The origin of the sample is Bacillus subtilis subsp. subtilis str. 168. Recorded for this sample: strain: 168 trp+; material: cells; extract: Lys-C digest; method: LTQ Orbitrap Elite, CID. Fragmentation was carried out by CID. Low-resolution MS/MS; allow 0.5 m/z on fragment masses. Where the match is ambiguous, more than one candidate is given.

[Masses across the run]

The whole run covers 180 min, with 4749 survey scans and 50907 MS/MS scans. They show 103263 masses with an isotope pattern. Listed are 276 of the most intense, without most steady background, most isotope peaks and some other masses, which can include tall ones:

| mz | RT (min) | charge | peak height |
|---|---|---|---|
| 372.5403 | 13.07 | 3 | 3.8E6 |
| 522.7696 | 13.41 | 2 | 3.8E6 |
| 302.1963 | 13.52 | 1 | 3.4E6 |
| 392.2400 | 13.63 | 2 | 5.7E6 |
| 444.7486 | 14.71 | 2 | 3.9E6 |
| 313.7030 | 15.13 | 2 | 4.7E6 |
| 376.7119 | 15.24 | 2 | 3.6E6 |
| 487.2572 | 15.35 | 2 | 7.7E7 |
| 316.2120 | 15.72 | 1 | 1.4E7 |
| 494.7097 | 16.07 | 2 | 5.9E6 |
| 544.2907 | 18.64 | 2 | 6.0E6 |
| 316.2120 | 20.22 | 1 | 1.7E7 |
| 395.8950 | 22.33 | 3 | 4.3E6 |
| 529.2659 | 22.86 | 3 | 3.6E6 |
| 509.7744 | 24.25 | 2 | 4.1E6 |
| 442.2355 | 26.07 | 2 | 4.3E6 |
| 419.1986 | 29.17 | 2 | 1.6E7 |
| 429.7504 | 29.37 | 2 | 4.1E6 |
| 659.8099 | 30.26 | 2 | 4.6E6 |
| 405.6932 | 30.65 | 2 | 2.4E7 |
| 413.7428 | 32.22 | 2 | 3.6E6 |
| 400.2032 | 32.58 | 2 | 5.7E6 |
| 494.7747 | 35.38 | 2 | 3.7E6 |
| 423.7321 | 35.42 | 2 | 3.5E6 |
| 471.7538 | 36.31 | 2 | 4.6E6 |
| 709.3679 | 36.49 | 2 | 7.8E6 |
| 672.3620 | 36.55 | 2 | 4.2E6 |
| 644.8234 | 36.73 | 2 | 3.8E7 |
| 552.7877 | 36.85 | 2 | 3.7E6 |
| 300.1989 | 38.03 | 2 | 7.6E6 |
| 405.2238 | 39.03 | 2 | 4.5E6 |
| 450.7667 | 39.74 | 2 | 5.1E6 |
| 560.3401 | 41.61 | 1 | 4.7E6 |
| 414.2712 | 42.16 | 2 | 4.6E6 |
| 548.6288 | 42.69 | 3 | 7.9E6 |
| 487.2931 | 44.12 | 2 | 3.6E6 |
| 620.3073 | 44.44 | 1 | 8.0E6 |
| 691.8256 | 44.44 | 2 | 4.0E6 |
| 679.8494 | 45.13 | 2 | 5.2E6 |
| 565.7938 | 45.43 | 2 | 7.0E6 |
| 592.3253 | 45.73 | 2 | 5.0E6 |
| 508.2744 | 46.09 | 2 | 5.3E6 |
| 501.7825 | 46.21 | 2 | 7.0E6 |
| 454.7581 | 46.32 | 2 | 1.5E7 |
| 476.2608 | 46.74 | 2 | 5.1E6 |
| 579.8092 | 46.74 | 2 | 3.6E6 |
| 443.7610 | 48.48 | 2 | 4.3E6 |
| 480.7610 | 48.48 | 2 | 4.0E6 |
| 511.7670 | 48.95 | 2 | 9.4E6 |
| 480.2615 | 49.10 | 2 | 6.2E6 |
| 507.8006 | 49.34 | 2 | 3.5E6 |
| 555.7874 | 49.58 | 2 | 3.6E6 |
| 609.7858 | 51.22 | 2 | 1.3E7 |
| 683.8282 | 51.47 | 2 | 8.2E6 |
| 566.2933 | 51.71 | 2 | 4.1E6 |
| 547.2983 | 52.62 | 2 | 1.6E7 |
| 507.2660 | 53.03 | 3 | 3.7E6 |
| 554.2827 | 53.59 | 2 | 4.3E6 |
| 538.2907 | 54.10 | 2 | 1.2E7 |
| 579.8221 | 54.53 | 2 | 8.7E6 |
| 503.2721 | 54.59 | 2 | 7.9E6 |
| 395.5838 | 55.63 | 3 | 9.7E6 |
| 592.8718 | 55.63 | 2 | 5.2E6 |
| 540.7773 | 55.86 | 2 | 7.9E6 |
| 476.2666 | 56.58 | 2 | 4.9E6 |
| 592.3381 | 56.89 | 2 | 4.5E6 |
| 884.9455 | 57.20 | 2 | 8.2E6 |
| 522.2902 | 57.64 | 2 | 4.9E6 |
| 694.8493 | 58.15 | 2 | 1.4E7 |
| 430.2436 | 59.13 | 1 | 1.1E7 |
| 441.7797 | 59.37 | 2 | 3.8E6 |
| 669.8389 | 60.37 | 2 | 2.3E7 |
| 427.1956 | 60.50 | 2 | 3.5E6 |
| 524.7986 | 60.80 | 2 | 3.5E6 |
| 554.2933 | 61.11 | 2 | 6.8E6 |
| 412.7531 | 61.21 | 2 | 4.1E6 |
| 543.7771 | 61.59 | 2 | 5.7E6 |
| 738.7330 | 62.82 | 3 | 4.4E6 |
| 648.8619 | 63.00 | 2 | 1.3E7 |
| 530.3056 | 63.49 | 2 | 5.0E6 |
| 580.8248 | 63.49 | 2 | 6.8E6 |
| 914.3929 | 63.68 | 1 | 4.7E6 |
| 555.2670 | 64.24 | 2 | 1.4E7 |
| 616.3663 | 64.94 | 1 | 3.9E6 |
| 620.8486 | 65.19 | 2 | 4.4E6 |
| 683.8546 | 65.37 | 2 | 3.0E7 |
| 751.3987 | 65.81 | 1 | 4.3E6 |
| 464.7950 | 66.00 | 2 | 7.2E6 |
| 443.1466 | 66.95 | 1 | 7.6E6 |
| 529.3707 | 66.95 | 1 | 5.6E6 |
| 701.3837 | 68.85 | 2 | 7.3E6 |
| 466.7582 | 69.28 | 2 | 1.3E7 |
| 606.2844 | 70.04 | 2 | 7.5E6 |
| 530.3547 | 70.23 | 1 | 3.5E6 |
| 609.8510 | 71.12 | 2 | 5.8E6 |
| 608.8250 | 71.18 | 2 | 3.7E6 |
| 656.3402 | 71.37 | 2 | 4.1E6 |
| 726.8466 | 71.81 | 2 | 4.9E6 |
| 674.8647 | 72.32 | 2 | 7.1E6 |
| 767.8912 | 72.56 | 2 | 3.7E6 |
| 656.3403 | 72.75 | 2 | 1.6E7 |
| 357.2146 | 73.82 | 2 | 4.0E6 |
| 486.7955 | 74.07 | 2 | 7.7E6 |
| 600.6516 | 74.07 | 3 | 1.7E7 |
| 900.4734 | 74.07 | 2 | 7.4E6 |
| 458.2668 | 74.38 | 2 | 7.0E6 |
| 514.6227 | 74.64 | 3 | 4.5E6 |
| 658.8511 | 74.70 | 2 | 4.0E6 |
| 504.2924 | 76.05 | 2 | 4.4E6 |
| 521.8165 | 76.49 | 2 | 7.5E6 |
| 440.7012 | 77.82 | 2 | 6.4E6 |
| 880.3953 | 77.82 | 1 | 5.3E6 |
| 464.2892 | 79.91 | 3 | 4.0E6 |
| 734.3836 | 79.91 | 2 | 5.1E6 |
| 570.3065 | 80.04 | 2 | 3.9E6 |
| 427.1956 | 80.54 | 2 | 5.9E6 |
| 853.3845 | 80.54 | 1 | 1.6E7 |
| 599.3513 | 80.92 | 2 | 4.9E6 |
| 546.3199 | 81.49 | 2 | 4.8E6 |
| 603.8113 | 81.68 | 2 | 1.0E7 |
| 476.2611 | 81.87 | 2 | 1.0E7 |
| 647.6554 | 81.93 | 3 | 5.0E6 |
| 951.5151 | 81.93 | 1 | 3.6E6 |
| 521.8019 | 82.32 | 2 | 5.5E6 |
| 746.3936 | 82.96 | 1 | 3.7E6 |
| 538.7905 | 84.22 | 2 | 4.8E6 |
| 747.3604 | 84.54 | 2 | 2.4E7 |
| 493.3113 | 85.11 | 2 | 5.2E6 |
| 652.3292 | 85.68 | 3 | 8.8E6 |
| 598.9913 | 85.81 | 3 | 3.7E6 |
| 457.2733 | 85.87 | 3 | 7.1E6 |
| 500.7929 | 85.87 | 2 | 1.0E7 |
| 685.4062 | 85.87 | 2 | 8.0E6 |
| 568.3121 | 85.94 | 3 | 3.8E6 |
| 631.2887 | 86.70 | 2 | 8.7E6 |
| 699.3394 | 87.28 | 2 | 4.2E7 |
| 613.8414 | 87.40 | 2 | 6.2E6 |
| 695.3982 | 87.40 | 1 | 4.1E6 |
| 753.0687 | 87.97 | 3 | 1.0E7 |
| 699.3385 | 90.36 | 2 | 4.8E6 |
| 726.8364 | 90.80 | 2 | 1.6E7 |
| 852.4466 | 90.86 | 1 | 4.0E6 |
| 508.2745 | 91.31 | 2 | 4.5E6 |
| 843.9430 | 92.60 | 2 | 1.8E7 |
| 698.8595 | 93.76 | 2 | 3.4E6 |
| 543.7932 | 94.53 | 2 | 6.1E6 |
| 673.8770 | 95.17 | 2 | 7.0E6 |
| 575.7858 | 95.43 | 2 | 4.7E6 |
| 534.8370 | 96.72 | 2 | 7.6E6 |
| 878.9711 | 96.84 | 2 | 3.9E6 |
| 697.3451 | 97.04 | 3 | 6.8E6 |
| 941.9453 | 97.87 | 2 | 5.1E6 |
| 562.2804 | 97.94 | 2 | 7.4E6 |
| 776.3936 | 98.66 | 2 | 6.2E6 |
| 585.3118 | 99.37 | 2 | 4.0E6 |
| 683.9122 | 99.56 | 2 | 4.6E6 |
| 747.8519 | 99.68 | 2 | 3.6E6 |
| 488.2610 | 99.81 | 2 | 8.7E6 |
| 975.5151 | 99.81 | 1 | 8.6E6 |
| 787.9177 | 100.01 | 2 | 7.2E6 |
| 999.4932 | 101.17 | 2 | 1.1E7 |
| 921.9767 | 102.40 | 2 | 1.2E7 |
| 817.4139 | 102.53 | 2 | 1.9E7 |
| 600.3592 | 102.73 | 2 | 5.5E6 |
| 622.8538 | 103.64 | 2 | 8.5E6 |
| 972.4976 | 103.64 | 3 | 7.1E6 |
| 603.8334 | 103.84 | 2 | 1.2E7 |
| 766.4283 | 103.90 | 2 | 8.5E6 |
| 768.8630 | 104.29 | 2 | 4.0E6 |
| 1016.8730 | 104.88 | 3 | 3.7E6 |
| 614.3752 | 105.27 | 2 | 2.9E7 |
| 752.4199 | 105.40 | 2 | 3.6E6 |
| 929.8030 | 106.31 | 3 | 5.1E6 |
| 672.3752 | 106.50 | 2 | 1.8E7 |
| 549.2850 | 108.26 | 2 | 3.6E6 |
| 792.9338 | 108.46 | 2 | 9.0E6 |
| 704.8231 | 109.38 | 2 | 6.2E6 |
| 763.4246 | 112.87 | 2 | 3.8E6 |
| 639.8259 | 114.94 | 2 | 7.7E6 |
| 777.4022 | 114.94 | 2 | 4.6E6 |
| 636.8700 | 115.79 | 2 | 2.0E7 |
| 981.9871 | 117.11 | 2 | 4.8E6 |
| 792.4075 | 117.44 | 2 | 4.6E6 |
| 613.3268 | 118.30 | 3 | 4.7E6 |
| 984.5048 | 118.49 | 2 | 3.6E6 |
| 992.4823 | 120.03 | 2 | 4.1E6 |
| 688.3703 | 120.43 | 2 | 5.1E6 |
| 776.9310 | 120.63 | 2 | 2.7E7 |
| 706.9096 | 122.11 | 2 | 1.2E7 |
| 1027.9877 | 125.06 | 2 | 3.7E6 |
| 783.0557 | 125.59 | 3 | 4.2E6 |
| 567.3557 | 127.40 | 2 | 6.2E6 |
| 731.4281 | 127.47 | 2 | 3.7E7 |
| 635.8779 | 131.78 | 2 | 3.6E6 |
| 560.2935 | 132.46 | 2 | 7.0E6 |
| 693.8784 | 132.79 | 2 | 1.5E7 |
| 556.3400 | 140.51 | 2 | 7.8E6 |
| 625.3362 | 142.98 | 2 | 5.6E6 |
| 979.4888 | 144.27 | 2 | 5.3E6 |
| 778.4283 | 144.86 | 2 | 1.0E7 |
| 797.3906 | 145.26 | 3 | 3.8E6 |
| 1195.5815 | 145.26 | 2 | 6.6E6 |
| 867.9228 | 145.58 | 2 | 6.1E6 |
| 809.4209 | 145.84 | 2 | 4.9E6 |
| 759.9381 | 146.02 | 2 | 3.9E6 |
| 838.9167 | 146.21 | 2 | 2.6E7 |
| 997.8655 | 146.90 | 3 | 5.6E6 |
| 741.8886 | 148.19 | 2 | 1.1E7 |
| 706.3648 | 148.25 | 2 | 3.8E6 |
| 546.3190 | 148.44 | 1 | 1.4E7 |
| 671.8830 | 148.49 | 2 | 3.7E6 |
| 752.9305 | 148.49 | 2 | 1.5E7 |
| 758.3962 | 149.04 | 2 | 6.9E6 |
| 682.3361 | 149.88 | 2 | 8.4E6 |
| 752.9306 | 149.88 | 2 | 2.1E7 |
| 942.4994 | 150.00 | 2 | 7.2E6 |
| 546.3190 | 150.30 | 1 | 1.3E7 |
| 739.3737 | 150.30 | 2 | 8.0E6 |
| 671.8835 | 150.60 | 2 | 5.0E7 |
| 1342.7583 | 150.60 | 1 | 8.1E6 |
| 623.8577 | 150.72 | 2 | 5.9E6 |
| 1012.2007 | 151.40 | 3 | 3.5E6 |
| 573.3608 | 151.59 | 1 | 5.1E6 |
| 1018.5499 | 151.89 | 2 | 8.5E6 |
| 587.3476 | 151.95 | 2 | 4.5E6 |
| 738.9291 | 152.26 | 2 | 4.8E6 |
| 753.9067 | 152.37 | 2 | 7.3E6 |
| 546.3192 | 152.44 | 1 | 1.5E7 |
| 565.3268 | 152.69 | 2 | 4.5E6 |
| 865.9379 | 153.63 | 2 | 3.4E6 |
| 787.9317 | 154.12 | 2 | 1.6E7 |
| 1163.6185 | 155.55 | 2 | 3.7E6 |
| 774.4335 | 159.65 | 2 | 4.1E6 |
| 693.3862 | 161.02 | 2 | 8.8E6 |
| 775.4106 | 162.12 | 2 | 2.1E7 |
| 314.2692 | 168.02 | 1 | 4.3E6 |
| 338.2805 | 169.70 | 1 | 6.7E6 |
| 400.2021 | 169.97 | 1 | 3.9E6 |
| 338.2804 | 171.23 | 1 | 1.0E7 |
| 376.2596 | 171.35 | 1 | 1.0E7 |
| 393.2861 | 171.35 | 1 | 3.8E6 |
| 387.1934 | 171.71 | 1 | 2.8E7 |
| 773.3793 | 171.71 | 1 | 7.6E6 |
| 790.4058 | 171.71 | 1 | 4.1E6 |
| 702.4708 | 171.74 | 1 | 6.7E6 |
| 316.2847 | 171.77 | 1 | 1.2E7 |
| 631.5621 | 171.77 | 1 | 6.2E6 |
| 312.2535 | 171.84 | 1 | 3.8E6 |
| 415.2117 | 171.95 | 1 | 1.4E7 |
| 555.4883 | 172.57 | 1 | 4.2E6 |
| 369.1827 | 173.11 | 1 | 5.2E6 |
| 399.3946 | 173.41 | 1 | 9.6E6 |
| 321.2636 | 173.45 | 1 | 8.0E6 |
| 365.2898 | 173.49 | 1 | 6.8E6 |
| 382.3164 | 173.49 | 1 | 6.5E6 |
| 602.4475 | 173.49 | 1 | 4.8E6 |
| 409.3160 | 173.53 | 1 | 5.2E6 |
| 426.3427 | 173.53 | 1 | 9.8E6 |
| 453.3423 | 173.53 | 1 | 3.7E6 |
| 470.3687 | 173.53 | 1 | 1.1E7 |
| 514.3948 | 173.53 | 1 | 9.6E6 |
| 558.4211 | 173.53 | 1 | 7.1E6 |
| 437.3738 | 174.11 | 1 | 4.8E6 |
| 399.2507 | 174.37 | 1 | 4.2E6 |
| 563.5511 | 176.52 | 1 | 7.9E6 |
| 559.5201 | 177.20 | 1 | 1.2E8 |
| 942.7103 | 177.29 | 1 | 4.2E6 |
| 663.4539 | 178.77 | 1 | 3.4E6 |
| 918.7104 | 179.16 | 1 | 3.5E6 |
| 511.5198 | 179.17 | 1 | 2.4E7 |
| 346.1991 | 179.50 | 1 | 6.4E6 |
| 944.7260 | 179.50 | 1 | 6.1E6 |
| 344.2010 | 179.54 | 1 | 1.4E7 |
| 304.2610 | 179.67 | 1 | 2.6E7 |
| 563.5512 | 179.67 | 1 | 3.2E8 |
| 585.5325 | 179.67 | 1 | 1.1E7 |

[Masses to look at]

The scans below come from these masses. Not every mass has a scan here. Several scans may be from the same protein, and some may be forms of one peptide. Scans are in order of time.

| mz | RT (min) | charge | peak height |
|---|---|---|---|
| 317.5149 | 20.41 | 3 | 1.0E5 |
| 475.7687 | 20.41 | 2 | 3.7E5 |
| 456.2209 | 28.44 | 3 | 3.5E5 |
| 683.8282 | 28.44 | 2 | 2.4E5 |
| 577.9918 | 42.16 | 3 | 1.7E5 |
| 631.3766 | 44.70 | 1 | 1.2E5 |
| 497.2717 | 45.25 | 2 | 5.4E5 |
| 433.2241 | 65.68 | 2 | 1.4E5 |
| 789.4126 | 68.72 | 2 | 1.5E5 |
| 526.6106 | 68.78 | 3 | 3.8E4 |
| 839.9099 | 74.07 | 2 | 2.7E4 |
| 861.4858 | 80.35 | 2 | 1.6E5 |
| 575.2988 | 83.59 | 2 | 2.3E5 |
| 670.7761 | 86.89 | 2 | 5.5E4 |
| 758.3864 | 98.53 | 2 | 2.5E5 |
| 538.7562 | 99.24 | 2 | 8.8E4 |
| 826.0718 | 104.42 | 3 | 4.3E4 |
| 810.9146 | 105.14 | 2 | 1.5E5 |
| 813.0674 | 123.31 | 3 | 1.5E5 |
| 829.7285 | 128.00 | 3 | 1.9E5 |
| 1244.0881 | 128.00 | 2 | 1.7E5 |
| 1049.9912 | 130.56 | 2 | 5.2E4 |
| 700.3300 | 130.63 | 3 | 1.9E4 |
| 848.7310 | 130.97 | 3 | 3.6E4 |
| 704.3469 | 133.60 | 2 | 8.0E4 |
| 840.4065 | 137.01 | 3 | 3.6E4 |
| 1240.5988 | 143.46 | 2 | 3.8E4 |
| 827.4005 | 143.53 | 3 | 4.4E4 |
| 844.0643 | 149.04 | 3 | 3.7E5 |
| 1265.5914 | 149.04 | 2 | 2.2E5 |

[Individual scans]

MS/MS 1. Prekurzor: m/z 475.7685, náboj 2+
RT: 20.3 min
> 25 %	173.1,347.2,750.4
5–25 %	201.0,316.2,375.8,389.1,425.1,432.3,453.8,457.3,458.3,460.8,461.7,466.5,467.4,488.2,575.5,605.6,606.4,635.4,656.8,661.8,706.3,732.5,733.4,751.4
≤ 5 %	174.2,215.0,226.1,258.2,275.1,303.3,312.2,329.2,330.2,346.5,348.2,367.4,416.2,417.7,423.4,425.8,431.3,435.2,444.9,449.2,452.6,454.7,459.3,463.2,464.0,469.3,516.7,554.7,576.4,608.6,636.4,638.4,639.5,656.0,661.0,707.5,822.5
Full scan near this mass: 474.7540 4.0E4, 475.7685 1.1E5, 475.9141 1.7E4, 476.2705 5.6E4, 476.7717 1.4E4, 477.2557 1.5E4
Shortlist:
1) TVDFVNKK	near certain
Ions assigned: 275.1 [y_2 +KK], 635.4 [y_5 +FVN], 750.4 [y_6 +D], 375.8 [y_6++], 201.0 [b_2 +TV], 316.2 [b_3 +D], 463.2 [b_4 +F], 258.2 [y_2-NH3], 732.5 [y_6-H2O], 173.1 [a_2], 466.5 [parent-H2O++], 636.4 [y_5 M+1], 751.4 [y_6 M+1]

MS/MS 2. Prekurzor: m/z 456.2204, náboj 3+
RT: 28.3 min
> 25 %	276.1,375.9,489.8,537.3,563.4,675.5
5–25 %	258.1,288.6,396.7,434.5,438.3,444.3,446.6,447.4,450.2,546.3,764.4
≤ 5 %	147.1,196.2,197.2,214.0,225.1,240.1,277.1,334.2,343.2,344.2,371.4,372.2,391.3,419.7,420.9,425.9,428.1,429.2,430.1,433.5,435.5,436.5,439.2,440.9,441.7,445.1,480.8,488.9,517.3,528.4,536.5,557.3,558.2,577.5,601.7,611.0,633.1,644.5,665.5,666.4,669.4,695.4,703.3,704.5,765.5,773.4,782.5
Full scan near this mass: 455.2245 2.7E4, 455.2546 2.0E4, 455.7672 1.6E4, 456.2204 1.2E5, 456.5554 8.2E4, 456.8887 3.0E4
Shortlist:
1) QLFGESEGKDEK	near certain
Ions assigned: 147.1 [y_1 +K], 276.1 [y_2 +E], 489.8 [y_9++], 563.4 [y_10++ +F], 375.9 [y_10+++], 546.3 [b_10++], 258.1 [y_2-H2O], 372.2 [b_3-NH3], 557.3 [b_5-H2O], 773.4 [b_7-H2O], 537.3 [b_10-H2O++], 450.2 [parent-H2O+++]

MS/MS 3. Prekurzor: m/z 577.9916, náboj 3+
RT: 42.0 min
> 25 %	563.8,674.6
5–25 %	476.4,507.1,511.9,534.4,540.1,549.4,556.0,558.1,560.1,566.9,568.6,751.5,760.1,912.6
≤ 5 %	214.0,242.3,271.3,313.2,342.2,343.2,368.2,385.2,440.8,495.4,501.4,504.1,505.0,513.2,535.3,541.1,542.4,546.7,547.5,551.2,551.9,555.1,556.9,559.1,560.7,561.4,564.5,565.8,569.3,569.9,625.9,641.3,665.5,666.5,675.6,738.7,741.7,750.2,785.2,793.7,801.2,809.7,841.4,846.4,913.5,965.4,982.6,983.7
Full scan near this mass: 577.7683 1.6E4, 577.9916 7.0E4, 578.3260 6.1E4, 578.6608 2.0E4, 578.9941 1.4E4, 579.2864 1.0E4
Shortlist: unknown

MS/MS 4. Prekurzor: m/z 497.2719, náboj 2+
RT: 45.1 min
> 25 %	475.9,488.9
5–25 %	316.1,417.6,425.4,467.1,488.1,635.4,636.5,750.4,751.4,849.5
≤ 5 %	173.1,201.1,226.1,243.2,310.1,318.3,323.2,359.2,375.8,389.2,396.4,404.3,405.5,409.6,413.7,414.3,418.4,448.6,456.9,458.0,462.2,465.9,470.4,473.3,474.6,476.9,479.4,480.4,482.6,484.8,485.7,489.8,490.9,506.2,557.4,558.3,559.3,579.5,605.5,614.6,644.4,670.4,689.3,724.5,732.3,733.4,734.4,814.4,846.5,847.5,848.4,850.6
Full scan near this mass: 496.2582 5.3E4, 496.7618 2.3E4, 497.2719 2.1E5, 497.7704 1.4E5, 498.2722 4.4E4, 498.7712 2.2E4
Compared with scan 1, this peptide measures about 43.01 Da heavier. Recurring here: that scan's y_5, y_6 and y_6++. Moved by the same mass: that scan's b_3 to 359.2.
Shortlist:
1) [Carbamyl]-TVDFVNKK	very likely
Ions assigned: 389.2 [y_3 +NKK], 635.4 [y_5 +FV], 750.4 [y_6 +D], 375.8 [y_6++], 849.5 [y_7 +V], 425.4 [y_7++], 359.2 [b_3 +[Carbamyl]-TVD], 732.3 [y_6-H2O], 733.4 [y_6-NH3], 226.1 [b_2-H2O], 636.5 [y_5 M+1], 734.4 [y_6-NH3 M+1], 751.4 [y_6 M+1], 850.6 [y_7 M+1]

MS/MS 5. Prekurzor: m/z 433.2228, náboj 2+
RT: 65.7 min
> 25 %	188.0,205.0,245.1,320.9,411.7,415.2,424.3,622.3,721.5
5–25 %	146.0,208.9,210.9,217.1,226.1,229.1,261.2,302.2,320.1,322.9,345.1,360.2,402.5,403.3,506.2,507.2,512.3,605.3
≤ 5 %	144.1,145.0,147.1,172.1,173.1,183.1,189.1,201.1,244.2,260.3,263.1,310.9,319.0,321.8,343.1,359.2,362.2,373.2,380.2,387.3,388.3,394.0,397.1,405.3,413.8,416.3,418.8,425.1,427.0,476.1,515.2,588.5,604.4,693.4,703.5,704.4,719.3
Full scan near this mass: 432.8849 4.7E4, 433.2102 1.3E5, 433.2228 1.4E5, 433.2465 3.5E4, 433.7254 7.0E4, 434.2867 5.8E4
Against scan 4, the neutral mass is about 128.10 Da lighter. Shared peaks include scan 4's b_3. Moved by the same mass: scan 4's y_3 to 261.2 (y_2 here), y_5 to 507.2 (y_4 here), y_6 to 622.3 (y_5 here), y_7 to 721.5 (y_6 here).
Shortlist:
1) [Carbamyl]-TVDFVNK	likely
Ions assigned: 147.1 [y_1 +K], 261.2 [y_2 +N], 360.2 [y_3 +V], 507.2 [y_4 +F], 622.3 [y_5 +D], 721.5 [y_6 +V], 145.0 [b_1 +[Carbamyl]-T], 359.2 [b_3 +VD], 506.2 [b_4 +F], 605.3 [b_5 +V], 719.3 [b_6 +N], 604.4 [y_5-H2O], 703.5 [y_6-H2O], 226.1 [b_2-H2O], 424.3 [parent-H2O++]

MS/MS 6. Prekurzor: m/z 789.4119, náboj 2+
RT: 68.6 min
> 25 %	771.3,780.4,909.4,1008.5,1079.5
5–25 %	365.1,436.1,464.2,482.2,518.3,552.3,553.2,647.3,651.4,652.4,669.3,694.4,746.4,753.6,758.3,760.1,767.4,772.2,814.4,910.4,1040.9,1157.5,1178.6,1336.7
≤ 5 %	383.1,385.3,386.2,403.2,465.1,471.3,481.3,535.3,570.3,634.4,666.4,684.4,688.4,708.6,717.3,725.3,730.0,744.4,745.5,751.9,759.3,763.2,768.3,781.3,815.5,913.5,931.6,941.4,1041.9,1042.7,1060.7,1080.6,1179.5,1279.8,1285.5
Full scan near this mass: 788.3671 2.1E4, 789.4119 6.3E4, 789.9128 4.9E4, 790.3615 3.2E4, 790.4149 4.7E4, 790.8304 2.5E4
Shortlist:
1) QIGTVAVYVEDQQK	near certain
Ions assigned: 403.2 [y_3 +QQK], 518.3 [y_4 +D], 647.3 [y_5 +E], 746.4 [y_6 +V], 909.4 [y_7 +Y], 1008.5 [y_8 +V], 1079.5 [y_9 +A], 1178.6 [y_10 +V], 1336.7 [y_12 +GT], 570.3 [b_6], 931.6 [b_9 +VYV], 1060.7 [b_10 +E], 385.3 [y_3-H2O], 386.2 [y_3-NH3], 383.1 [b_4-NH3], 481.3 [b_5-H2O], 482.2 [b_5-NH3], 552.3 [b_6-H2O], 553.2 [b_6-NH3], 651.4 [b_7-H2O], 652.4 [b_7-NH3], 814.4 [b_8-H2O], 913.5 [b_9-H2O], 471.3 [a_5], 780.4 [parent-H2O++], 910.4 [y_7 M+1], 1080.6 [y_9 M+1], 1179.5 [y_10 M+1]

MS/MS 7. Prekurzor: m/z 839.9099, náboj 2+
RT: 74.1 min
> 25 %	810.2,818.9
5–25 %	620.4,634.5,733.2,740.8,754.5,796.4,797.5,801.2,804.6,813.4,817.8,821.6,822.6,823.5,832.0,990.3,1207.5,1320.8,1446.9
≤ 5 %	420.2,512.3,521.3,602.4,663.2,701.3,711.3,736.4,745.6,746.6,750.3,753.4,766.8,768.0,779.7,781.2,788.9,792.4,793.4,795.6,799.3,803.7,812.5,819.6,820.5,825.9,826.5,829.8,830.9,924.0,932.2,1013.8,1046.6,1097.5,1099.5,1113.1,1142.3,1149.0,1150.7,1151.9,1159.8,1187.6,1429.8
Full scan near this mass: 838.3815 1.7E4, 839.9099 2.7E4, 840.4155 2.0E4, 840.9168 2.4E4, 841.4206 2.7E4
Shortlist:
1) VVC[Carbamidomethyl]IGC[Carbamidomethyl]GVTIQTEDK	very likely
Ions assigned: 620.4 [y_5], 733.2 [y_6 +I], 1150.7 [y_10], 1207.5 [y_11 +G], 1320.8 [y_12 +I], 740.8 [y_13++ +C[Carbamidomethyl]], 1187.6 [b_11], 602.4 [y_5-H2O]

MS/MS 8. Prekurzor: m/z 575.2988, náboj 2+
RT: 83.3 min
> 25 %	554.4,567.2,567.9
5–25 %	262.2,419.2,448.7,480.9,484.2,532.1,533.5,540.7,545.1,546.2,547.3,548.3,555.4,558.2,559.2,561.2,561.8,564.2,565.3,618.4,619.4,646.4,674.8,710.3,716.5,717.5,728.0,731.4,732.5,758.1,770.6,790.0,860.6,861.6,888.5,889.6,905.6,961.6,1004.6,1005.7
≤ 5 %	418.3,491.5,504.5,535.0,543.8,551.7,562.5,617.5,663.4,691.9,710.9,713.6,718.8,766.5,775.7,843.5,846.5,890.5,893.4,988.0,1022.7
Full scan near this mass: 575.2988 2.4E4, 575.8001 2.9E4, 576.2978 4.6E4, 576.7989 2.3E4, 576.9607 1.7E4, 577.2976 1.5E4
Shortlist:
1) [Carbamyl]-FVELAREDK	toss-up
Ions assigned: 547.3 [y_4], 618.4 [y_5 +A], 419.2 [b_3 +[Carbamyl]-FVE], 532.1 [b_4 +L], 888.5 [b_7 +ARE], 713.6 [y_6-H2O], 843.5 [y_7-NH3], 567.2 [parent-NH3++]

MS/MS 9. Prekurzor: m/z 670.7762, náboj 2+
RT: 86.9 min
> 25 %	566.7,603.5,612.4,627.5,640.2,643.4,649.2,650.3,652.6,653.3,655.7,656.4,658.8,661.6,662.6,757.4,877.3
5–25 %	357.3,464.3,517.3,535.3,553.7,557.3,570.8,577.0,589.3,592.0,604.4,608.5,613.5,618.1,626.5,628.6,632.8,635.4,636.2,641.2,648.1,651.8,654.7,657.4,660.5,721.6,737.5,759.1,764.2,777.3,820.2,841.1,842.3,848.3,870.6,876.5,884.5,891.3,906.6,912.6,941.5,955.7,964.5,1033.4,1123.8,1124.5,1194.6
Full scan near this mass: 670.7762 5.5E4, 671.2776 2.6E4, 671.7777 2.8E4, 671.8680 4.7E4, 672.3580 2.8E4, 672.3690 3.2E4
Shortlist:
1) DTGQDSC[Carbamidomethyl]LSC[Carbamidomethyl]VV	very likely
Ions assigned: 464.3 [y_4], 737.5 [y_6 +C[Carbamidomethyl]L], 517.3 [b_5], 764.2 [b_7 +SC[Carbamidomethyl]], 877.3 [b_8 +L], 964.5 [b_9 +S], 1124.5 [y_10 or b_10], 661.6 [parent-H2O++]

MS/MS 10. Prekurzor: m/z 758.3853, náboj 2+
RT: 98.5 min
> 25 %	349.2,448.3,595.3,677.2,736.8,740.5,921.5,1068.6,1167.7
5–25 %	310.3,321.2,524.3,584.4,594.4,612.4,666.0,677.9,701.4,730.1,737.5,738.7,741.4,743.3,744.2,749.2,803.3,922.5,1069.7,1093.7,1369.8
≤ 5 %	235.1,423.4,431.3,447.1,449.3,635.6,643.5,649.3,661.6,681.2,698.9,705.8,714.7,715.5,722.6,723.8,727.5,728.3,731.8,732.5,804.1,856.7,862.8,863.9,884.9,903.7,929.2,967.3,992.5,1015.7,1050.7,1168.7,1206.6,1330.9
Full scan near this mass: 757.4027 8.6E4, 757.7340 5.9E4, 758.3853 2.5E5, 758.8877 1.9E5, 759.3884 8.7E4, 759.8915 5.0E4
Shortlist:
1) [Carbamyl]-AAYVFYPHTIYK	very likely
Ions assigned: 310.3 [y_2 +YK], 423.4 [y_3 +I], 524.3 [y_4 +T], 661.6 [y_5 +H], 921.5 [y_7 +YP], 1068.6 [y_8 +F], 1167.7 [y_9 +V], 584.4 [y_9++], 666.0 [y_10++ +Y], 701.4 [y_11++ +A], 349.2 [b_3 +[Carbamyl]-AAY], 448.3 [b_4 +V], 595.3 [b_5 +F], 992.5 [b_8 +YPH], 1093.7 [b_9 +T], 1206.6 [b_10 +I], 1369.8 [b_11 +Y], 643.5 [y_5-H2O], 321.2 [a_3], 740.5 [y_6-H2O or b_6-H2O], 749.2 [parent-H2O++], 449.3 [b_4 M+1], 922.5 [y_7 M+1], 1069.7 [y_8 M+1], 1168.7 [y_9 M+1]

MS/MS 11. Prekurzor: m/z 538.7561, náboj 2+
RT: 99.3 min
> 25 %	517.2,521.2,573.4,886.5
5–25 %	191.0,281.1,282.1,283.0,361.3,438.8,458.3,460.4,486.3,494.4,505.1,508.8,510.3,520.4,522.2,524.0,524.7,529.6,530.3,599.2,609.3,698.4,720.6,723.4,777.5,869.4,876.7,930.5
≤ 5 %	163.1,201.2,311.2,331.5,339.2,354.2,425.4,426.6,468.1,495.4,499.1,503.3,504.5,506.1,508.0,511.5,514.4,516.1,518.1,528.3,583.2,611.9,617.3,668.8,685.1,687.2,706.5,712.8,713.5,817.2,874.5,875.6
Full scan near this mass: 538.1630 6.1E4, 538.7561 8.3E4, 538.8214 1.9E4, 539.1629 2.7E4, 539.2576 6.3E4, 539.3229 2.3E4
Shortlist:
1) [Carbamyl]-FYNDYALK	very likely
Ions assigned: 494.4 [y_4], 609.3 [y_5 +D], 723.4 [y_6 +N], 886.5 [y_7 +Y], 191.0 [b_1 +[Carbamyl]-F], 354.2 [b_2 +Y], 468.1 [b_3 +N], 583.2 [b_4 +D], 930.5 [b_7 +YAL], 163.1 [a_1], 529.6 [parent-H2O++], 495.4 [y_4 M+1]

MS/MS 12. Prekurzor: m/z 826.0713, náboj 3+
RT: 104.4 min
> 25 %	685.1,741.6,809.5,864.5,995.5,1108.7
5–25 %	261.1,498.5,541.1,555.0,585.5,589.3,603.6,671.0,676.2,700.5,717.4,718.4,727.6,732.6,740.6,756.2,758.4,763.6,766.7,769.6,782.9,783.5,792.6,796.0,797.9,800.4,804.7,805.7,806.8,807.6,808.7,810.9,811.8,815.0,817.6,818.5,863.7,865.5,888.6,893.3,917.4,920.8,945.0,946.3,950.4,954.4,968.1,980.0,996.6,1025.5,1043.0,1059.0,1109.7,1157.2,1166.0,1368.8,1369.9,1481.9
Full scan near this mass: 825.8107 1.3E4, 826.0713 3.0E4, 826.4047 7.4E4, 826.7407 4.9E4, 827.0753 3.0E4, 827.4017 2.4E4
Shortlist:
1) LAMLRSESGYPYIMFQDNVNK	likely
2) LAMIRSESGYPYIMFQDNVNK	long shot
I/L variants: identical fragment masses.
Ions assigned (best match): 261.1 [y_2 +NK], 589.3 [y_5 +DNV], 717.4 [y_6 +Q], 864.5 [y_7 +F], 995.5 [y_8 +M], 498.5 [y_8++], 766.7 [y_12++], 946.3 [y_16++], 585.5 [b_5], 888.6 [b_8 +SES], 603.6 [b_11++ +GYP], 1481.9 [b_13 +YI], 741.6 [b_13++], 1059.0 [b_18++], 1166.0 [b_20++ +VN], 700.5 [y_6-NH3], 783.5 [b_7-H2O], 732.6 [b_13-H2O++], 797.9 [b_14-H2O++], 555.0 [b_10++ or y_9++], 685.1 [y_11++ or b_12++], 1368.8 [y_11 or b_12], 718.4 [y_6 M+1], 865.5 [y_7 M+1], 996.6 [y_8 M+1]

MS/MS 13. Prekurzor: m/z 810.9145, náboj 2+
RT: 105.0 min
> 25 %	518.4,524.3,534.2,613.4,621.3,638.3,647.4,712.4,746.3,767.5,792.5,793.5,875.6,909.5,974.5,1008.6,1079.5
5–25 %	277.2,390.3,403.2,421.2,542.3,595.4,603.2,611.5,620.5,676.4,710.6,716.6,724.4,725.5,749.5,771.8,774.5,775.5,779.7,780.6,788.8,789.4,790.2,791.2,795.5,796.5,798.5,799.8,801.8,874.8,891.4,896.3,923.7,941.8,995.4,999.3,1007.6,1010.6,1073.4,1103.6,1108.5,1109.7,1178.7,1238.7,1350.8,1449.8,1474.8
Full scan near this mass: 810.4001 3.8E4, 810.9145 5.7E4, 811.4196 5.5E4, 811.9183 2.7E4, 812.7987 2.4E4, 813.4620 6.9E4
Relative to scan 6, the neutral mass is about 43.01 Da heavier. The peaks in common include scan 6's y_3, y_4, y_5, y_6, y_7, y_8, y_9 and y_10. Shifted by that mass: scan 6's b_6 to 613.4, b_9 to 974.5, b_10 to 1103.6.
Shortlist:
1) [Carbamyl]-QIGTVAVYVEDQQK	very likely
Ions assigned: 403.2 [y_3 +QQK], 518.4 [y_4 +D], 647.4 [y_5 +E], 746.3 [y_6 +V], 909.5 [y_7 +Y], 1008.6 [y_8 +V], 1079.5 [y_9 +A], 1178.7 [y_10 +V], 1449.8 [y_13 +IGT], 542.3 [b_5], 613.4 [b_6 +A], 712.4 [b_7 +V], 875.6 [b_8 +Y], 974.5 [b_9 +V], 1103.6 [b_10 +E], 1474.8 [b_13 +DQQ], 716.6 [y_13-H2O++], 524.3 [b_5-H2O], 595.4 [b_6-H2O]

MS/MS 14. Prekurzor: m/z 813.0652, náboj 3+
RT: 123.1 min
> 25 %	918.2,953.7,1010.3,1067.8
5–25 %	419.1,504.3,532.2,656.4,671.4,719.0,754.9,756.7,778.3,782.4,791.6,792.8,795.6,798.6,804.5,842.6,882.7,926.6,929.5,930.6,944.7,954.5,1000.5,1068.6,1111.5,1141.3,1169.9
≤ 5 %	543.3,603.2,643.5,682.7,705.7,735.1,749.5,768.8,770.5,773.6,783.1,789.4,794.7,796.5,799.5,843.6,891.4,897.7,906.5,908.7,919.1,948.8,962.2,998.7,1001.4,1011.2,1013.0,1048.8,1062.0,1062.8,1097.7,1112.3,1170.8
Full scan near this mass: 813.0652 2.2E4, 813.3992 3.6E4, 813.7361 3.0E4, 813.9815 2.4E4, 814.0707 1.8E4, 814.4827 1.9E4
Shortlist:
1) VGFDIAADHPMGPEASWLEVAPK	near certain
Ions assigned: 543.3 [y_5], 656.4 [y_6 +L], 842.6 [y_7 +W], 929.5 [y_8 +S], 1000.5 [y_9 +A], 756.7 [y_14++], 918.2 [y_17++ +ADH], 953.7 [y_18++ +A], 1010.3 [y_19++ +I], 1067.8 [y_20++ +D], 1141.3 [y_21++ +F], 1169.9 [y_22++ +G], 419.1 [b_4], 532.2 [b_5 +I], 603.2 [b_6 +A], 789.4 [b_8 +AD], 798.6 [b_16++], 891.4 [b_17++ +W], 882.7 [y_16++ or b_17-H2O++], 843.6 [y_7 M+1], 930.6 [y_8 M+1]

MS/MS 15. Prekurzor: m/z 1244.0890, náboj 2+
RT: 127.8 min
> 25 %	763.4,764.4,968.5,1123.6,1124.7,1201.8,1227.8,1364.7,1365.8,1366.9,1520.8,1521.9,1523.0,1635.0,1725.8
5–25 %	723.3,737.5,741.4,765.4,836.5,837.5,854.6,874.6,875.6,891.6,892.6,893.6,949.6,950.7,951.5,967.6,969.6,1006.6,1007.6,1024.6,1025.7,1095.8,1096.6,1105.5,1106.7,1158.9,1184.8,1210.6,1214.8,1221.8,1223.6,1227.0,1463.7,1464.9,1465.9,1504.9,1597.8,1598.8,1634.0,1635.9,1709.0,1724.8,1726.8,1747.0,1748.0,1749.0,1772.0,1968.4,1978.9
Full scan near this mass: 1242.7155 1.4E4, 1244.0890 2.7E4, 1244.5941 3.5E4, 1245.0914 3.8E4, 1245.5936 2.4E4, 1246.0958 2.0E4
Shortlist:
1) AC[Carbamidomethyl]AMSGYLLGVNPFDQPGVEAYK	very likely
Ions assigned: 763.4 [y_7], 891.6 [y_8 +Q], 1364.7 [y_12], 1463.7 [y_13 +V], 1520.8 [y_14 +G], 1634.0 [y_15 +L], 1747.0 [y_16 +L], 741.4 [b_7], 854.6 [b_8 +L], 967.6 [b_9 +L], 1024.6 [b_10 +G], 1123.6 [b_11 +V], 1724.8 [b_16], 723.3 [b_7-H2O], 836.5 [b_8-H2O], 949.6 [b_9-H2O], 1105.5 [b_11-H2O], 1095.8 [a_11], 1006.6 [y_9 or b_10-H2O], 837.5 [b_8-H2O M+1], 1124.7 [b_11 M+1], 1748.0 [y_16 M+1]

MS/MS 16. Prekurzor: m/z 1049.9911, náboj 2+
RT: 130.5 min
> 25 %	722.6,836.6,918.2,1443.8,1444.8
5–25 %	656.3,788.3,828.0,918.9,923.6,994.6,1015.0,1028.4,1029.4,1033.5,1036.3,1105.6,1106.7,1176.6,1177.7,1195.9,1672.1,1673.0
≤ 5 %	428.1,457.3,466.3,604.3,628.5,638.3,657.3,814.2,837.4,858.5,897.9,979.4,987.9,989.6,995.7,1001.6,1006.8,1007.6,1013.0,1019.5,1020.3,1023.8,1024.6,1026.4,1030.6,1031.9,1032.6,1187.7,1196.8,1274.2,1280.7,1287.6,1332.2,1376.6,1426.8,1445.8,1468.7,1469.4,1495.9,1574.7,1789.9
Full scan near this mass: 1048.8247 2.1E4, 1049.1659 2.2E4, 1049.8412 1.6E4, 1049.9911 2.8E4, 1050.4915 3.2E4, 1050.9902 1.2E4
Shortlist:
1) TYYPMPGLASNNWFFYK	near certain
Ions assigned: 457.3 [y_3 +FYK], 604.3 [y_4 +F], 1105.6 [y_8], 1176.6 [y_9 +A], 1443.8 [y_12 +PGL], 722.6 [y_12++], 1672.1 [y_14 +PM], 836.6 [y_14++], 918.2 [y_15++ +Y], 428.1 [b_3 +TYY], 656.3 [b_5 +PM], 923.6 [b_8 +PGL], 994.6 [b_9 +A], 1195.9 [b_11 +SN], 1495.9 [b_13 +NW], 1789.9 [b_15 +FF], 1001.6 [y_7-NH3], 1426.8 [y_12-NH3], 638.3 [b_5-H2O], 628.5 [a_5], 657.3 [b_5 M+1], 995.7 [b_9 M+1], 1106.7 [y_8 M+1], 1196.8 [b_11 M+1], 1444.8 [y_12 M+1], 1673.0 [y_14 M+1]

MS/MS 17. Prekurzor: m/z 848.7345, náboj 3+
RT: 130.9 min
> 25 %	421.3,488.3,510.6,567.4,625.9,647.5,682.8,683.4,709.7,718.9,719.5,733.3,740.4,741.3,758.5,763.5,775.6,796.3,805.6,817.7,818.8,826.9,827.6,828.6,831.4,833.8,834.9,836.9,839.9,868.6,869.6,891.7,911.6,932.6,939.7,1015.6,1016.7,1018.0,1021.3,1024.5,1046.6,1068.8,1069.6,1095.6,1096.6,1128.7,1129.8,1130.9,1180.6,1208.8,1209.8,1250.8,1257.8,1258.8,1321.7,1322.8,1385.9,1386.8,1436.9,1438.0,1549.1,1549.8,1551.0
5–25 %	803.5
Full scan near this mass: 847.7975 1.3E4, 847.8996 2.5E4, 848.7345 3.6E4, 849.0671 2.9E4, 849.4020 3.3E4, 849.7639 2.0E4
Shortlist:
1) [Carbamidomethyl]-AC[Carbamidomethyl]AMSGYLLGVNPFDQPGVEAYK	long shot
Ions assigned: 510.6 [y_4], 763.5 [y_7 +PGV], 1250.8 [y_11], 625.9 [y_11++], 682.8 [y_12++ +N], 817.7 [y_15++ +LGV], 1128.7 [y_21++], 1208.8 [y_22++ +C[Carbamidomethyl]], 911.6 [b_8], 1024.5 [b_9 +L], 1180.6 [b_11 +GV], 1018.0 [b_19++], 891.7 [y_8 or b_16++]

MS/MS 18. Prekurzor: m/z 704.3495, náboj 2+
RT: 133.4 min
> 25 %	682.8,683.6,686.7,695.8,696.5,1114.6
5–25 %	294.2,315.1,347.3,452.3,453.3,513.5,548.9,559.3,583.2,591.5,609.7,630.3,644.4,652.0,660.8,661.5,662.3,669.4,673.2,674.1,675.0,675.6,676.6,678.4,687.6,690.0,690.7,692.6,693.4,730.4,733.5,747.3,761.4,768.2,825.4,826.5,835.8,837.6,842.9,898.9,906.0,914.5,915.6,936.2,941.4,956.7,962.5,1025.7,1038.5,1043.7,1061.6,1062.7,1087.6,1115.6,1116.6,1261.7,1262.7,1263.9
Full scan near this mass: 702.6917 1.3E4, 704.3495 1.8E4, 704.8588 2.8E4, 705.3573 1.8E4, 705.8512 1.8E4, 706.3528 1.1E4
Shortlist:
1) [Carbamyl]-FRFPSFMSAFK	likely
Ions assigned: 294.2 [y_2 +FK], 452.3 [y_4 +SA], 730.4 [y_6 +FM], 914.5 [y_8 +PS], 1061.6 [y_9 +F], 591.5 [b_4], 678.4 [b_5 +S], 825.4 [b_6 +F], 1043.7 [b_8 +MS], 1114.6 [b_9 +A], 1261.7 [b_10 +F], 695.8 [parent-H2O++], 915.6 [y_8 M+1], 1062.7 [y_9 M+1], 1115.6 [b_9 M+1], 1262.7 [b_10 M+1]

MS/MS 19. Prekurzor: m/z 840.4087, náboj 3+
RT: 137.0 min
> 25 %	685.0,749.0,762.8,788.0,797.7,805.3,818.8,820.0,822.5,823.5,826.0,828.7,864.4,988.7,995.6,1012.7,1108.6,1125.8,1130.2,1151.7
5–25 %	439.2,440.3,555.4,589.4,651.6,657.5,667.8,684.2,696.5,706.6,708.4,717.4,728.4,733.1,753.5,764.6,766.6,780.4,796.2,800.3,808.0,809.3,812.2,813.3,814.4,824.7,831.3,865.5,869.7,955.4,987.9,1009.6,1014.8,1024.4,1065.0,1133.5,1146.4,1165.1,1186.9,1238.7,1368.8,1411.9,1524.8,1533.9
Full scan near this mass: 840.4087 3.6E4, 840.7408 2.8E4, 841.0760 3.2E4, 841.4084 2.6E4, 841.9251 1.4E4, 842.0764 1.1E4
Shortlist:
1) [Carbamyl]-LAMLRSESGYPYIMFQDNVNK	toss-up
2) [Carbamyl]-LAMIRSESGYPYIMFQDNVNK	long shot
I/L variants: identical fragment masses.
Ions assigned (best match): 589.4 [y_5], 717.4 [y_6 +Q], 864.4 [y_7 +F], 995.6 [y_8 +M], 1108.6 [y_9 +I], 1368.8 [y_11 +PY], 685.0 [y_11++], 766.6 [y_12++ +Y], 988.7 [b_9], 1151.7 [b_10 +Y], 1411.9 [b_12 +PY], 706.6 [b_12++], 1524.8 [b_13 +I], 828.7 [b_14++ +M], 1130.2 [b_19++], 1014.8 [b_17-H2O++], 865.5 [y_7 M+1]

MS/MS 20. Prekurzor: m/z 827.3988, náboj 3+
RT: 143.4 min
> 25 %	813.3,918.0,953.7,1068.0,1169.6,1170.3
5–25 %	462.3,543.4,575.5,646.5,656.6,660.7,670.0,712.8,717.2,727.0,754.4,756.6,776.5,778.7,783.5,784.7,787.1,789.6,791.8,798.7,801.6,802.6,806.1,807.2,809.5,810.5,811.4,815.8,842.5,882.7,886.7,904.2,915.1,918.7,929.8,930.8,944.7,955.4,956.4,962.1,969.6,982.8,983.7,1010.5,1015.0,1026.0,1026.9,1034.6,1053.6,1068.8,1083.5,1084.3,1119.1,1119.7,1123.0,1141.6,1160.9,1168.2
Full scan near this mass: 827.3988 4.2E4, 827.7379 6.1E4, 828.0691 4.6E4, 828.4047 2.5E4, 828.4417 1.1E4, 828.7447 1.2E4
Compared with scan 14, the neutral mass is about 43.00 Da heavier. Recurring here: scan 14's y_7, y_8, y_14++, y_17++, y_18++, y_19++, y_20++ and y_22++. Shifted by that mass: that scan's b_4 to 462.3, b_5 to 575.5, b_6 to 646.5.
Shortlist:
1) [Carbamyl]-VGFDIAADHPMGPEASWLEVAPK	very likely
Ions assigned: 543.4 [y_5], 656.6 [y_6 +L], 842.5 [y_7 +W], 929.8 [y_8 +S], 756.6 [y_14++], 882.7 [y_16++ +DH], 918.0 [y_17++ +A], 953.7 [y_18++ +A], 1010.5 [y_19++ +I], 1068.0 [y_20++ +D], 1169.6 [y_22++ +GF], 462.3 [b_4], 575.5 [b_5 +I], 646.5 [b_6 +A], 776.5 [b_15++], 1083.5 [b_20++], 1119.1 [b_21++ +A], 982.8 [y_9-H2O], 983.7 [y_9-NH3], 904.2 [b_17-H2O++], 969.6 [b_9 or b_18++], 930.8 [y_8 M+1]

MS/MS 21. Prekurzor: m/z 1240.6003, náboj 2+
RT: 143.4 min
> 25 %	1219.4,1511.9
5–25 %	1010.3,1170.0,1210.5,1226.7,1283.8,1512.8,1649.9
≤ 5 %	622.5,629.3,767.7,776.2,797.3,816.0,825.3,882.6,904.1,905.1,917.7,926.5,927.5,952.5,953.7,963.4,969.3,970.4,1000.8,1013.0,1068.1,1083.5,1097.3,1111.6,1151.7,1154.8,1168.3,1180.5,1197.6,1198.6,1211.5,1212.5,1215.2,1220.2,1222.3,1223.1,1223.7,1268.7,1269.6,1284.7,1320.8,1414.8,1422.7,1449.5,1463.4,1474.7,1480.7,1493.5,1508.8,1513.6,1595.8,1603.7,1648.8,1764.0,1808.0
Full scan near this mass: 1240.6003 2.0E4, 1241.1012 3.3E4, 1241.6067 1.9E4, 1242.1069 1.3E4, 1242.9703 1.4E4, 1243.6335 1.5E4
Same neutral mass as scan 20, at another charge and at about the same time. The peaks in common include scan 20's y_16++, y_19++ and y_22++.
Shortlist:
1) [Carbamyl]-VGFDIAADHPMGPEASWLEVAPK	likely
Ions assigned: 1000.8 [y_9], 1283.8 [y_12 +GPE], 1414.8 [y_13 +M], 1511.9 [y_14 +P], 1764.0 [y_16 +DH], 882.6 [y_16++], 1010.3 [y_19++ +IAA], 1170.0 [y_22++ +GFD], 1197.6 [b_11], 1111.6 [y_10-H2O], 816.0 [y_15-H2O++], 629.3 [b_6-NH3], 952.5 [b_9-NH3], 1198.6 [b_11 M+1], 1284.7 [y_12 M+1], 1512.8 [y_14 M+1]

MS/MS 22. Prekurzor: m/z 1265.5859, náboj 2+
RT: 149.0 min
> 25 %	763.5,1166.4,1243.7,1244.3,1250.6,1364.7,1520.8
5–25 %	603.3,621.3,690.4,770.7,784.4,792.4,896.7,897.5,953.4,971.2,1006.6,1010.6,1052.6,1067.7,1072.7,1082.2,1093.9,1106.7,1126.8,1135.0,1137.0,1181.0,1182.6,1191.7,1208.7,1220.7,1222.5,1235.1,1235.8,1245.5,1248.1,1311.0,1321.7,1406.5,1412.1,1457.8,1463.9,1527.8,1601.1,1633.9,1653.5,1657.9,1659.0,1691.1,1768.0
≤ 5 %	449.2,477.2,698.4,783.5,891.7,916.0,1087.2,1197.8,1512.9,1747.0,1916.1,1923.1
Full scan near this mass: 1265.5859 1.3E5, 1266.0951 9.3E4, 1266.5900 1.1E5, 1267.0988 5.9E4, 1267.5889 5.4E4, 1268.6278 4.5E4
Compared with scan 15, the neutral mass is about 42.99 Da heavier. Shared peaks include scan 15's y_7, y_8, y_12, y_13, y_14, y_15 and y_16. Shifted by that mass: scan 15's b_7 to 784.4, b_8 to 897.5, b_9 to 1010.6, b_10 to 1067.7, b_11 to 1166.4.
Shortlist:
1) [Carbamyl]-AC[Carbamidomethyl]AMSGYLLGVNPFDQPGVEAYK	very likely
Ions assigned: 763.5 [y_7], 891.7 [y_8 +Q], 1006.6 [y_9 +D], 1250.6 [y_11 +PF], 1364.7 [y_12 +N], 1463.9 [y_13 +V], 1520.8 [y_14 +G], 1633.9 [y_15 +L], 1747.0 [y_16 +L], 1208.7 [y_22++], 477.2 [b_4], 621.3 [b_6 +SG], 784.4 [b_7 +Y], 897.5 [b_8 +L], 1010.6 [b_9 +L], 1067.7 [b_10 +G], 1166.4 [b_11 +V], 603.3 [b_6-H2O]

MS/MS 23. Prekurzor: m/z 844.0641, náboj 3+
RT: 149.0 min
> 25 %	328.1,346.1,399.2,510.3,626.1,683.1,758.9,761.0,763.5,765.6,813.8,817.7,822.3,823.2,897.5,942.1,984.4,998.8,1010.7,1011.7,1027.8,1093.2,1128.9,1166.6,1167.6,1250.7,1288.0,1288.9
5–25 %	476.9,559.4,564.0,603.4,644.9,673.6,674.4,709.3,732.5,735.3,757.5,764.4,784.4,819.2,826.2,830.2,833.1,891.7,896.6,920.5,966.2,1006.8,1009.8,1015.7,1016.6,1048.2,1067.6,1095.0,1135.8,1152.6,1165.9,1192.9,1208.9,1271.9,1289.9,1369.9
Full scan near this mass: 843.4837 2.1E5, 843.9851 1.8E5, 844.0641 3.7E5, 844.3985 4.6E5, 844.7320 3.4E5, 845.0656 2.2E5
Same neutral mass as scan 22, at another charge and at about the same time. Shared peaks include scan 22's b_7, b_8, b_10, b_11, y_7, y_11 and y_22++.
Shortlist:
1) [Carbamyl]-AC[Carbamidomethyl]AMSGYLLGVNPFDQPGVEAYK	very likely
Ions assigned: 510.3 [y_4], 763.5 [y_7 +PGV], 1250.7 [y_11], 626.1 [y_11++], 683.1 [y_12++ +N], 732.5 [y_13++ +V], 761.0 [y_14++ +G], 817.7 [y_15++ +L], 984.4 [y_18++ +GYL], 1027.8 [y_19++ +S], 1093.2 [y_20++ +M], 1128.9 [y_21++ +A], 1208.9 [y_22++ +C[Carbamidomethyl]], 346.1 [b_3 +[Carbamyl]-AC[Carbamidomethyl]A], 784.4 [b_7], 897.5 [b_8 +L], 1067.6 [b_10 +LG], 1166.6 [b_11 +V], 1192.9 [b_22++], 328.1 [b_3-H2O], 764.4 [y_7 M+1], 1167.6 [b_11 M+1]

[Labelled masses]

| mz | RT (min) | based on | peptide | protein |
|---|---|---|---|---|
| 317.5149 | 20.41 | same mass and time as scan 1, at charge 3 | TVDFVNKK | pgi |
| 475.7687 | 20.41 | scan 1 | TVDFVNKK | pgi |
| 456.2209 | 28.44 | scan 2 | QLFGESEGKDEK | pgi |
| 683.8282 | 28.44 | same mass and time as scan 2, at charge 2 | QLFGESEGKDEK | pgi |
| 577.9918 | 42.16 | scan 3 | unknown | - |
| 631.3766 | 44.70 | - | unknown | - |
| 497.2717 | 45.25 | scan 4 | [Carbamyl]-TVDFVNKK | pgi |
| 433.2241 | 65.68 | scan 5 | [Carbamyl]-TVDFVNK (uncertain) | pgi, if the peptide is right |
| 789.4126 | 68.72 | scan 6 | QIGTVAVYVEDQQK | yetH |
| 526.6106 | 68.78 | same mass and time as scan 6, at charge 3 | QIGTVAVYVEDQQK | yetH |
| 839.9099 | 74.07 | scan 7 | VVC[Carbamidomethyl]IGC[Carbamidomethyl]GVTIQTEDK | yqeH |
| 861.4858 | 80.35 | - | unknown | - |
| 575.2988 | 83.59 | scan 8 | [Carbamyl]-FVELAREDK (uncertain) | nrdE, if the peptide is right |
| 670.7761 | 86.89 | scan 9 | DTGQDSC[Carbamidomethyl]LSC[Carbamidomethyl]VV | nrdE |
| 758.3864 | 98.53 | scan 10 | [Carbamyl]-AAYVFYPHTIYK | nrdE |
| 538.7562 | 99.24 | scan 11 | [Carbamyl]-FYNDYALK | nrdE (or a close relative) |
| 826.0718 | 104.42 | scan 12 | LAMLRSESGYPYIMFQDNVNK (I or L uncertain) | nrdE |
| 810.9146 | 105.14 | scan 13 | [Carbamyl]-QIGTVAVYVEDQQK | yetH |
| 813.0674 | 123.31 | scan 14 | VGFDIAADHPMGPEASWLEVAPK | yetH |
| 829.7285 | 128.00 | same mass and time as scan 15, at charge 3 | AC[Carbamidomethyl]AMSGYLLGVNPFDQPGVEAYK | pgi |
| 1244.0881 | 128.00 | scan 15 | AC[Carbamidomethyl]AMSGYLLGVNPFDQPGVEAYK | pgi |
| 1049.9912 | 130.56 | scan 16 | TYYPMPGLASNNWFFYK | nrdE |
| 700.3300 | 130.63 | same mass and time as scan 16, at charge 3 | TYYPMPGLASNNWFFYK | nrdE |
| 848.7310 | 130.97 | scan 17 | [Carbamidomethyl]-AC[Carbamidomethyl]AMSGYLLGVNPFDQPGVEAYK (only a guess) | pgi, if the peptide is right |
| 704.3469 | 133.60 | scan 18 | [Carbamyl]-FRFPSFMSAFK (uncertain) | nrdE (or a close relative), if the peptide is right |
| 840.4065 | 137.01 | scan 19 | [Carbamyl]-LAMLRSESGYPYIMFQDNVNK (only a guess) | nrdE, if the peptide is right |
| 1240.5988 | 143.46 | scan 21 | [Carbamyl]-VGFDIAADHPMGPEASWLEVAPK (uncertain) | yetH, if the peptide is right |
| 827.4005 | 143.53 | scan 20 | [Carbamyl]-VGFDIAADHPMGPEASWLEVAPK | yetH |
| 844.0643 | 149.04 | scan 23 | [Carbamyl]-AC[Carbamidomethyl]AMSGYLLGVNPFDQPGVEAYK | pgi |
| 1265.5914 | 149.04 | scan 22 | [Carbamyl]-AC[Carbamidomethyl]AMSGYLLGVNPFDQPGVEAYK | pgi |

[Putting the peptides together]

- Scans 1, 2, 4, 15, 22 and 23: 3 peptides of Glucose-6-phosphate isomerase (pgi, P80860). These scans cover residues 286-297, 357-364 and 403-425 of its 450 residues. Scans 5 and 17 may belong here too.
- Scans 6, 13, 14 and 20: 2 peptides of Uncharacterized protein YetH (yetH, O31535). These scans cover residues 4-17 and 26-48 of its 120 residues. Scan 21 may belong here too.
- Scans 9, 10, 11, 12 and 16: 5 peptides of Ribonucleoside-diphosphate reductase subunit alpha (nrdE, P50620). These scans cover residues 100-107, 297-308, 346-366, 611-627 and 689-700 of its 700 residues. 1 of the peptides could also come from a close relative. Scans 8, 18 and 19 may belong here too.